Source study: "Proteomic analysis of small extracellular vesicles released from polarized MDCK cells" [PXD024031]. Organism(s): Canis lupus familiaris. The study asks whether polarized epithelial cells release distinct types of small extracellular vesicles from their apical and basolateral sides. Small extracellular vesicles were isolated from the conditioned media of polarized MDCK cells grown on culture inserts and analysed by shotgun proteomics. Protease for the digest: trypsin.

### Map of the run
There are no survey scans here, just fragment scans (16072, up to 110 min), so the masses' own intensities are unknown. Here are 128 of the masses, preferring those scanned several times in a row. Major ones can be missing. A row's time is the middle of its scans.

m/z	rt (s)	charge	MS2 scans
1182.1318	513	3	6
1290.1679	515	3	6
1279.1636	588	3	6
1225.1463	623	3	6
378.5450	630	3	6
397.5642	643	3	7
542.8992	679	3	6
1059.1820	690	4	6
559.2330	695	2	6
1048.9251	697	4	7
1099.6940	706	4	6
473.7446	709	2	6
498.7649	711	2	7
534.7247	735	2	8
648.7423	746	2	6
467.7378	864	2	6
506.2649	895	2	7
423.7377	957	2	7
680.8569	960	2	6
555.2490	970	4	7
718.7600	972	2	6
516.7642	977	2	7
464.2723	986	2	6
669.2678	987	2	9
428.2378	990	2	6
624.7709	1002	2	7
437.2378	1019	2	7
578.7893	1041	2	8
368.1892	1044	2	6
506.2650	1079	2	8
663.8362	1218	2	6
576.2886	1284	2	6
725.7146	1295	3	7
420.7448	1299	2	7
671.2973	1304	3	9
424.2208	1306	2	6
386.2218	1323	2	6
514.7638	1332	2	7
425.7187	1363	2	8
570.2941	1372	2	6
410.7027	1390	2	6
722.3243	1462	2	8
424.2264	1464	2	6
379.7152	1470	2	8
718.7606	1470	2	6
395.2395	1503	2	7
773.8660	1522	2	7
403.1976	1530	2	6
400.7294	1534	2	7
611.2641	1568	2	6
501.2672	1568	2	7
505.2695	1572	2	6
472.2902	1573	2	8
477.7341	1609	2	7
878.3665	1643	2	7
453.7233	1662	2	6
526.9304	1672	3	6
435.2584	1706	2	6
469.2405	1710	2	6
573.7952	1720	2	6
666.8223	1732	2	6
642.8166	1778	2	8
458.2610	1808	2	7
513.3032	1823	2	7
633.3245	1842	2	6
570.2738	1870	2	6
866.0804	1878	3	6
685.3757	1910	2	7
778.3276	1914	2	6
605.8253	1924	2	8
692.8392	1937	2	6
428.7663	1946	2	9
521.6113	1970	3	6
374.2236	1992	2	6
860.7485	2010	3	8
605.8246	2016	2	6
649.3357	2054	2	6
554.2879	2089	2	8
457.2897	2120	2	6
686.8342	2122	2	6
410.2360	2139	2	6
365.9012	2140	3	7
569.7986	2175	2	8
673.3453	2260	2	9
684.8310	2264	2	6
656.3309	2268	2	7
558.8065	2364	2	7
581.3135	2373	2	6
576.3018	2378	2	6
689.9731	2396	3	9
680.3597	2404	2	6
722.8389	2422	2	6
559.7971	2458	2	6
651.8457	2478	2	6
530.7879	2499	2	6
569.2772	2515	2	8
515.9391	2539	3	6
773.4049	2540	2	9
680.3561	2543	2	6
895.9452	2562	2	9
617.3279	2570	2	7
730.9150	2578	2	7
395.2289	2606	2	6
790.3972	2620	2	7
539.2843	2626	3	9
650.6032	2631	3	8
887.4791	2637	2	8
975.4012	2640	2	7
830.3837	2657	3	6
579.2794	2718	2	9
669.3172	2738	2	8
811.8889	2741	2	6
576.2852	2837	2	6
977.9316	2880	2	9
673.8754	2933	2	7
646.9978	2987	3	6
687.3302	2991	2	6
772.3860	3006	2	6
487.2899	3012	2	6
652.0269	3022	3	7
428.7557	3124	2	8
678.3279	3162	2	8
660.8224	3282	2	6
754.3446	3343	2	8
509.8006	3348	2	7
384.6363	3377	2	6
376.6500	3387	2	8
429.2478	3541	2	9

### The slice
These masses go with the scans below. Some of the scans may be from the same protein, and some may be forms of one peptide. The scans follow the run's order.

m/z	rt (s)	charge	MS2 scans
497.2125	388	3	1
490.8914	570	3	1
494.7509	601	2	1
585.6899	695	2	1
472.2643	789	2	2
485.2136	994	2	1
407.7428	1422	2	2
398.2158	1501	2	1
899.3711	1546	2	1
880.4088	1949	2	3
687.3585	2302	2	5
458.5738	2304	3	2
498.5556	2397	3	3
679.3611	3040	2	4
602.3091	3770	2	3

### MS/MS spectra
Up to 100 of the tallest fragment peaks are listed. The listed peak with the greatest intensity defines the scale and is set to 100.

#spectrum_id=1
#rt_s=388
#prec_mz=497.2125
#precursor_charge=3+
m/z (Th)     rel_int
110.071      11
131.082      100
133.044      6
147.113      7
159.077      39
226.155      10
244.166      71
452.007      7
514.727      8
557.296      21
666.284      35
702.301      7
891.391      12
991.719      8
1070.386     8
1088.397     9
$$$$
Top candidate: SASSEHSSC[Carbamidomethyl]PSEPK - 0.90
From: Pleckstrin homology domain containing A1 (PLEKHA1, A0A8C0P4D8)
Annotated peaks:
* 147.113 = y1
* 244.166 = y2
* 557.296 = y5
* 891.391 = y8
* 514.727 = y9++
* 666.284 = y12++
* 159.077 = b2
* 226.155 = y2-H2O
* 131.082 = a2
* 110.071 = imm(H)
* 133.044 = imm(C(cam))

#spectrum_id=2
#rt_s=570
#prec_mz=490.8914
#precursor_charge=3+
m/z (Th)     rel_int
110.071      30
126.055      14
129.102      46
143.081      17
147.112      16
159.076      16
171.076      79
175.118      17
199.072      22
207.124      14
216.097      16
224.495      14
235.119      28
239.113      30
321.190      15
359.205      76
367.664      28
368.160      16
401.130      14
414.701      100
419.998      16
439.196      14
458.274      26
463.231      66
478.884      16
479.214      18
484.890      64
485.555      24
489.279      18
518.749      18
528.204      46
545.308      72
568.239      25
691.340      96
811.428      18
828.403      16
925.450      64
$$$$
Top candidate: QSDSQPHSDNLSR - 0.99
From: Pleckstrin homology domain containing A1 (PLEKHA1, A0A8C0P4D8)
Annotated peaks:
* 175.118 = y1
* 489.279 = y4
* 691.340 = y6
* 828.403 = y7
* 414.701 = y7++
* 925.450 = y8
* 463.231 = y8++
* 216.097 = b2
* 518.749 = y9-NH3++
* 199.072 = b2-NH3
* 401.130 = b4-NH3
* 528.204 = b5-H2O
* 484.890 = precursor-H2O+++
* 207.124 = internal PH-CO
* 235.119 = internal PH
* 110.071 = imm(H)

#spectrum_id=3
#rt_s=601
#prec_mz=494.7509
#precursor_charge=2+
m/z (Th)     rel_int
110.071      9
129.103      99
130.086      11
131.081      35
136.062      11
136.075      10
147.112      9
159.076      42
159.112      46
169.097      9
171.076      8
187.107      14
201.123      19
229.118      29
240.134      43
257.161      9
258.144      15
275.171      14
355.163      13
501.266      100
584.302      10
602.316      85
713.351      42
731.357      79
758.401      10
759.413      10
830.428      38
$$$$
Top candidate: ASVETPEQK - 0.99
From: Glutathione hydrolase (GGT1, A0A8P0P4U8)
Annotated peaks:
* 147.112 = y1
* 275.171 = y2
* 501.266 = y4
* 602.316 = y5
* 731.357 = y6
* 830.428 = y7
* 159.076 = b2
* 258.144 = b3
* 129.103 = y1-H2O
* 130.086 = y1-NH3
* 257.161 = y2-H2O
* 584.302 = y5-H2O
* 713.351 = y6-H2O
* 240.134 = b3-H2O
* 131.081 = a2
* 159.112 = internal SV-CO
* 169.097 = internal SV-H2O
* 187.107 = internal SV
* 201.123 = internal VE-CO
* 229.118 = internal VE
* 355.163 = internal PEQ

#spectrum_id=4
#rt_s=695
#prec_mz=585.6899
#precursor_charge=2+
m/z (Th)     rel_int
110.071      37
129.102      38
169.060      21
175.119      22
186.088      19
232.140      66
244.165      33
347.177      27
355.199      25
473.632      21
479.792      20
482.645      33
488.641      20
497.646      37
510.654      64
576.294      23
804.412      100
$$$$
Top candidate: no peptide assigned

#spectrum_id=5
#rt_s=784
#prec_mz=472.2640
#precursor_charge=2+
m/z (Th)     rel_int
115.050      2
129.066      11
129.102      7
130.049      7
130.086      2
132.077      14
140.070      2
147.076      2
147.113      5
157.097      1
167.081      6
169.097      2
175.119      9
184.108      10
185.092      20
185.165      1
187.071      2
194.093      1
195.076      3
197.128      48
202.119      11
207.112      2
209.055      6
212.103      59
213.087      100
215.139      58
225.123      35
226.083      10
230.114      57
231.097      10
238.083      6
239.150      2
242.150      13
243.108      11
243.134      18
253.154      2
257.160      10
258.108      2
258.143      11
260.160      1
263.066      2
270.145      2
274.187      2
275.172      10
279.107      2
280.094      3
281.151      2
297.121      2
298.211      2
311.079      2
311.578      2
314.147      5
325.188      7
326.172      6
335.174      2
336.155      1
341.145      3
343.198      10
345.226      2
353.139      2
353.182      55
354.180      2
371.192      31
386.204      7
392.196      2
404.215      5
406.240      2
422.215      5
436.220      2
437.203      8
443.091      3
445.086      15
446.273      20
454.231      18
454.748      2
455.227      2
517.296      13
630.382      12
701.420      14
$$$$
Top candidate: NQAIIEQK - 0.90
From: Glutathione hydrolase (GGT1, A0A8P0P4U8)
Annotated peaks:
* 147.113 = y1
* 275.172 = y2
* 404.215 = y3
* 517.296 = y4
* 630.382 = y5
* 701.420 = y6
* 243.108 = b2
* 314.147 = b3
* 129.102 = y1-H2O
* 130.086 = y1-NH3
* 257.160 = y2-H2O
* 258.143 = y2-NH3
* 386.204 = y3-H2O
* 406.240 = y7-H2O++
* 226.083 = b2-NH3
* 297.121 = b3-NH3

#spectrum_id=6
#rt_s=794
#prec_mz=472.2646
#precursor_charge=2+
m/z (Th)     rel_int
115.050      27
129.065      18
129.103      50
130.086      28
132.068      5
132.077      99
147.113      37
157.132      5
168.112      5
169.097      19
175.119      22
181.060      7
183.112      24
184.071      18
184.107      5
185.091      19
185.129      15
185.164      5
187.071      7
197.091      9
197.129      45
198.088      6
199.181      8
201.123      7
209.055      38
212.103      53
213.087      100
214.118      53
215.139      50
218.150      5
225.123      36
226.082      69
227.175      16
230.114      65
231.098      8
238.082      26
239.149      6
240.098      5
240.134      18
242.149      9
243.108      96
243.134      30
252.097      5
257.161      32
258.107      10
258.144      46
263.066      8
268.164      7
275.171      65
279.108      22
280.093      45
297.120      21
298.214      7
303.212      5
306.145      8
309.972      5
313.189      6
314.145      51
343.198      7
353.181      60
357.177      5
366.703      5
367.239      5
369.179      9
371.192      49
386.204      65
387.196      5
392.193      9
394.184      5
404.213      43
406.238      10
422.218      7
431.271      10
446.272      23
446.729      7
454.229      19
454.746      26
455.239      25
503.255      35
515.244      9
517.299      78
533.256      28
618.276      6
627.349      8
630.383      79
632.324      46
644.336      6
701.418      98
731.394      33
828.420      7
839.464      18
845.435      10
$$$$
Same precursor as scan 5 and at about the same time. The peaks in common include scan 5's b2, b3, y1, y2, y3, y4, y5 and y6.
Top candidate: NQAIIEQK - 0.99
From: Glutathione hydrolase (GGT1, A0A8P0P4U8)
Annotated peaks:
* 147.113 = y1
* 275.171 = y2
* 404.213 = y3
* 517.299 = y4
* 630.383 = y5
* 701.418 = y6
* 243.108 = b2
* 314.145 = b3
* 129.103 = y1-H2O
* 130.086 = y1-NH3
* 257.161 = y2-H2O
* 258.144 = y2-NH3
* 386.204 = y3-H2O
* 406.238 = y7-H2O++
* 226.082 = b2-NH3
* 297.120 = b3-NH3
* 298.214 = internal AII
* 353.181 = internal IEQ-H2O
* 371.192 = internal IEQ
Probable second peptide in the scan: VNVVEQEK (2+), giving b2 214.118, b3 313.189, y4 533.256, y5 632.324, y6 731.394, y7 845.435

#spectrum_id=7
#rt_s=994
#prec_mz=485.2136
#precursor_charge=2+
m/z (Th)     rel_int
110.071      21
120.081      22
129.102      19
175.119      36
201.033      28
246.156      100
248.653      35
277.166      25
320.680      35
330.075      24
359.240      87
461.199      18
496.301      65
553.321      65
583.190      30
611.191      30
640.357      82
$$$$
Top candidate: C[Pyro-carbamidomethyl]GESGHLAR - 0.75; or other - 0.25
From: CCHC-type zinc finger nucleic acid binding protein (CNBP, A0A8C0NCY1), if the peptide is right
Annotated peaks:
* 175.119 = y1
* 246.156 = y2
* 359.240 = y3
* 496.301 = y4
* 248.653 = y4++
* 553.321 = y5
* 277.166 = y5++
* 640.357 = y6
* 320.680 = y6++
* 201.033 = b2
* 330.075 = b3
* 611.191 = b6
* 583.190 = a6
* 110.071 = imm(H)

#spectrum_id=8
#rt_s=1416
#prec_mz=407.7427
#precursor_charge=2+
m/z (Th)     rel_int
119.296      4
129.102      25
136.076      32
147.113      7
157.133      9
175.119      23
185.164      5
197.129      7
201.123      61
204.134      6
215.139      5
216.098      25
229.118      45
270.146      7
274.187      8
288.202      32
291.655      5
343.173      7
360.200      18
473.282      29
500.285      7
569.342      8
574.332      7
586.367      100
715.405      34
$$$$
Top candidate: VEIINAR - 0.99
From: Glutathione hydrolase (GGT1, A0A8P0P4U8)
Annotated peaks:
* 175.119 = y1
* 360.200 = y3
* 473.282 = y4
* 586.367 = y5
* 715.405 = y6
* 229.118 = b2
* 343.173 = y3-NH3
* 569.342 = y5-NH3
* 201.123 = a2

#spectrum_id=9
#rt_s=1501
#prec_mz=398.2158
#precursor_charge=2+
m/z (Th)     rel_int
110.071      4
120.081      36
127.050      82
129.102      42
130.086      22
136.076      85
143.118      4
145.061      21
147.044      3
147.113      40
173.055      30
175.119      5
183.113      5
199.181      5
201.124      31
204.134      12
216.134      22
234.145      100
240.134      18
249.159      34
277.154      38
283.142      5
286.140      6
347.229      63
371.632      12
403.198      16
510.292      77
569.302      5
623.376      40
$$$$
Top candidate: GDLYLSK - 0.99
From: Serpin B6 (SERPINB6, A0A8C0T7M8)
Annotated peaks:
* 147.113 = y1
* 234.145 = y2
* 347.229 = y3
* 510.292 = y4
* 623.376 = y5
* 173.055 = b2
* 286.140 = b3
* 129.102 = y1-H2O
* 130.086 = y1-NH3
* 216.134 = y2-H2O
* 145.061 = a2
* 183.113 = internal LS-H2O
* 201.124 = internal LS
* 249.159 = internal LY-CO
* 277.154 = internal LY
* 136.076 = imm(Y)

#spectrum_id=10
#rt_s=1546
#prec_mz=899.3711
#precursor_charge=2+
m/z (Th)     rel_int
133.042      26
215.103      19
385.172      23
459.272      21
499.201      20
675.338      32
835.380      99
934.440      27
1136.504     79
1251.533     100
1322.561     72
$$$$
Top candidate: VDC[Carbamidomethyl]TADSDVC[Carbamidomethyl]SEQGVR - 0.99
From: Thioredoxin domain-containing protein 5 (A0A8C0RIU1)
Annotated peaks:
* 459.272 = y4
* 675.338 = y6
* 835.380 = y7
* 934.440 = y8
* 1136.504 = y10
* 1251.533 = y11
* 1322.561 = y12
* 215.103 = b2
* 133.042 = imm(C(cam))

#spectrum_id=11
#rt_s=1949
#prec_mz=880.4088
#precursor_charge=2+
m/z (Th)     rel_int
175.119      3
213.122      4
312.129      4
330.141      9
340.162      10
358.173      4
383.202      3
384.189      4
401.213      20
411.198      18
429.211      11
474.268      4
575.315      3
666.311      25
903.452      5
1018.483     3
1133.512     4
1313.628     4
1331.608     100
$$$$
Top candidate: NTGGVPTDDEQATGLER - 0.99
From: Cytochrome c oxidase subunit 5B, mitochondrial (COX5B, A0A8C0Z1D7)
Annotated peaks:
* 175.119 = y1
* 474.268 = y4
* 575.315 = y5
* 903.452 = y8
* 1018.483 = y9
* 1133.512 = y10
* 1331.608 = y12
* 666.311 = y12++
* 330.141 = b4
* 429.211 = b5
* 312.129 = b4-H2O
* 411.198 = b5-H2O
* 401.213 = a5
* 358.173 = internal QATG

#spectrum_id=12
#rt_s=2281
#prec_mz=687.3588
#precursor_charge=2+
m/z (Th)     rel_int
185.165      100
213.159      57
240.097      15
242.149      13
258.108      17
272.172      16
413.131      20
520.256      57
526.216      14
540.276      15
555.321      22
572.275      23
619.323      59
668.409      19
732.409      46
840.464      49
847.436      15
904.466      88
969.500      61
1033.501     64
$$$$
Top candidate: VLQEGDIVTM[Oxidation]PR - 0.99
From: Glutathione hydrolase (GGT1, A0A8P0P4U8)
Annotated peaks:
* 272.172 = y2
* 520.256 = y4
* 619.323 = y5
* 732.409 = y6
* 847.436 = y7
* 904.466 = y8
* 1033.501 = y9
* 213.159 = b2
* 668.409 = y6-CH4SO
* 840.464 = y8-CH4SO
* 969.500 = y9-CH4SO
* 572.275 = y10-H2O++
* 185.165 = a2
* 240.097 = internal QE-H2O
* 242.149 = internal LQ
* 258.108 = internal QE

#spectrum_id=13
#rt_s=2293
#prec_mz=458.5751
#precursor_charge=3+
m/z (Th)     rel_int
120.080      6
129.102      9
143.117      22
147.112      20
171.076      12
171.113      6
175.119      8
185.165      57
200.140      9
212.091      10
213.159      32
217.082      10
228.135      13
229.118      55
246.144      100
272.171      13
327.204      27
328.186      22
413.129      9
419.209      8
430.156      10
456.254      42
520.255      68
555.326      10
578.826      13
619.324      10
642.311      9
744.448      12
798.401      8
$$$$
The same neutral mass as scan 12, at another charge and at about the same time. The peaks in common include scan 12's b2, y2, y4 and y5.
Top candidate: VLQEGDIVTM[Oxidation]PR - 0.99
From: Glutathione hydrolase (GGT1, A0A8P0P4U8)
Annotated peaks:
* 175.119 = y1
* 272.171 = y2
* 419.209 = y3
* 520.255 = y4
* 619.324 = y5
* 213.159 = b2
* 642.311 = b6
* 456.254 = y4-CH4SO
* 555.326 = y5-CH4SO
* 185.165 = a2
* 328.186 = internal DIV
* 430.156 = internal QEGD

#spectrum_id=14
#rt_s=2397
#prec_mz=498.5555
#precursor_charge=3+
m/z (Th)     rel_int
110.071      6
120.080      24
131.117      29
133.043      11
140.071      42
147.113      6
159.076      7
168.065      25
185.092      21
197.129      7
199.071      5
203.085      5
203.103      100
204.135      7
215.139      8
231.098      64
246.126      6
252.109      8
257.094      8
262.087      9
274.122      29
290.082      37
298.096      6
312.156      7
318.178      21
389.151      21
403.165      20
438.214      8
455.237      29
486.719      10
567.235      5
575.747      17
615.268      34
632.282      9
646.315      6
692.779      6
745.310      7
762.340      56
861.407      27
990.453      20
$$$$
Top candidate: TELC[Carbamidomethyl]EVFC[Carbamidomethyl]HNGK - 0.99
From: Glutathione hydrolase (GGT1, A0A8P0P4U8)
Annotated peaks:
* 147.113 = y1
* 204.135 = y2
* 318.178 = y3
* 455.237 = y4
* 615.268 = y5
* 762.340 = y6
* 861.407 = y7
* 990.453 = y8
* 575.747 = y9++
* 632.282 = y10++
* 231.098 = b2
* 438.214 = y4-NH3
* 745.310 = y6-NH3
* 486.719 = y8-H2O++
* 567.235 = y9-NH3++
* 203.103 = a2
* 246.126 = internal LC[Carbamidomethyl]-CO
* 252.109 = internal HN
* 262.087 = internal C[Carbamidomethyl]E-CO
* 274.122 = internal LC[Carbamidomethyl]
* 290.082 = internal C[Carbamidomethyl]E
* 298.096 = internal C[Carbamidomethyl]H
* 389.151 = internal C[Carbamidomethyl]EV
* 403.165 = internal ELC[Carbamidomethyl]
* 110.071 = imm(H)
* 120.080 = imm(F)
* 133.043 = imm(C(cam))

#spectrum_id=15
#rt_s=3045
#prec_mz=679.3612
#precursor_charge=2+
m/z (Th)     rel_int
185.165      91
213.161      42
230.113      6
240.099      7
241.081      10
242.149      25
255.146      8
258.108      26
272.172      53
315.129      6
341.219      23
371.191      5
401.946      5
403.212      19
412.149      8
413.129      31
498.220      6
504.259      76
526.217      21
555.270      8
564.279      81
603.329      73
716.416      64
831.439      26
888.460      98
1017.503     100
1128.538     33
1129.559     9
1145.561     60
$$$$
Compared with scan 12, the neutral mass is about 16.00 Da lighter. Shared peaks include that scan's b2 and y2. Shifted by that mass: that scan's y4 to 504.259, y5 to 603.329, y6 to 716.416, y7 to 831.439, y8 to 888.460.
Top candidate: VLQEGDIVTMPR - 0.99
From: Glutathione hydrolase (GGT1, A0A8P0P4U8)
Annotated peaks:
* 272.172 = y2
* 403.212 = y3
* 504.259 = y4
* 603.329 = y5
* 716.416 = y6
* 831.439 = y7
* 888.460 = y8
* 1017.503 = y9
* 1145.561 = y10
* 213.161 = b2
* 341.219 = b3
* 255.146 = y2-NH3
* 1128.538 = y10-NH3
* 564.279 = y10-H2O++
* 185.165 = a2
* 230.113 = internal QE-CO
* 240.099 = internal QE-H2O
* 242.149 = internal LQ
* 258.108 = internal QE
* 315.129 = internal QEG
* 371.191 = internal LQE

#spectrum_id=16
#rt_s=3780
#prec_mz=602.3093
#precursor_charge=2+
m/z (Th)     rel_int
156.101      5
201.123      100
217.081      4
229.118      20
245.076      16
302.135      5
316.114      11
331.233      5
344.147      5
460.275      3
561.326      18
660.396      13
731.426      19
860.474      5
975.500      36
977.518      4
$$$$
Top candidate: DIDEAVTEALK - 0.99
From: Glutathione hydrolase (GGT1, A0A8P0P4U8)
Annotated peaks:
* 331.233 = y3
* 460.275 = y4
* 561.326 = y5
* 660.396 = y6
* 731.426 = y7
* 860.474 = y8
* 975.500 = y9
* 229.118 = b2
* 344.147 = b3
* 201.123 = a2
* 217.081 = internal DE-CO
* 245.076 = internal DE
* 302.135 = internal TEA
* 316.114 = internal DEA

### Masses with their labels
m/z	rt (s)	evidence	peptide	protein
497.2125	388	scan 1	SASSEHSSC[Carbamidomethyl]PSEPK	PLEKHA1
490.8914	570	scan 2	QSDSQPHSDNLSR	PLEKHA1
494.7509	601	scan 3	ASVETPEQK	GGT1
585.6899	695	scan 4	unassigned	-
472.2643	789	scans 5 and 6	NQAIIEQK	GGT1
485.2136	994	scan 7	C[Pyro-carbamidomethyl]GESGHLAR (uncertain)	CNBP, if the peptide is right
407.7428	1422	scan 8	VEIINAR	GGT1
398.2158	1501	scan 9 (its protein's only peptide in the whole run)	GDLYLSK	SERPINB6 (rests on one peptide)
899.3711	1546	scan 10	VDC[Carbamidomethyl]TADSDVC[Carbamidomethyl]SEQGVR	Thioredoxin domain-containing protein 5 (A0A8C0RIU1)
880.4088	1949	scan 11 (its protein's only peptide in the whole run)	NTGGVPTDDEQATGLER	COX5B (rests on one peptide)
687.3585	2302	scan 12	VLQEGDIVTM[Oxidation]PR	GGT1
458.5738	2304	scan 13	VLQEGDIVTM[Oxidation]PR	GGT1
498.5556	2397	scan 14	TELC[Carbamidomethyl]EVFC[Carbamidomethyl]HNGK	GGT1
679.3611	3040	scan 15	VLQEGDIVTMPR	GGT1
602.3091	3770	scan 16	DIDEAVTEALK	GGT1

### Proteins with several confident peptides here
- Scans 1 and 2: 2 peptides of Pleckstrin homology domain containing A1 (PLEKHA1, A0A8C0P4D8). These scans cover residues 118-130 and 297-310 of its 404 residues.
- Scans 3, 5, 6, 8, 12, 13, 14, 15 and 16: 6 peptides of Glutathione hydrolase (GGT1, A0A8P0P4U8). These scans cover residues 236-242, 316-347, 436-444 and 653-663 of its 704 residues.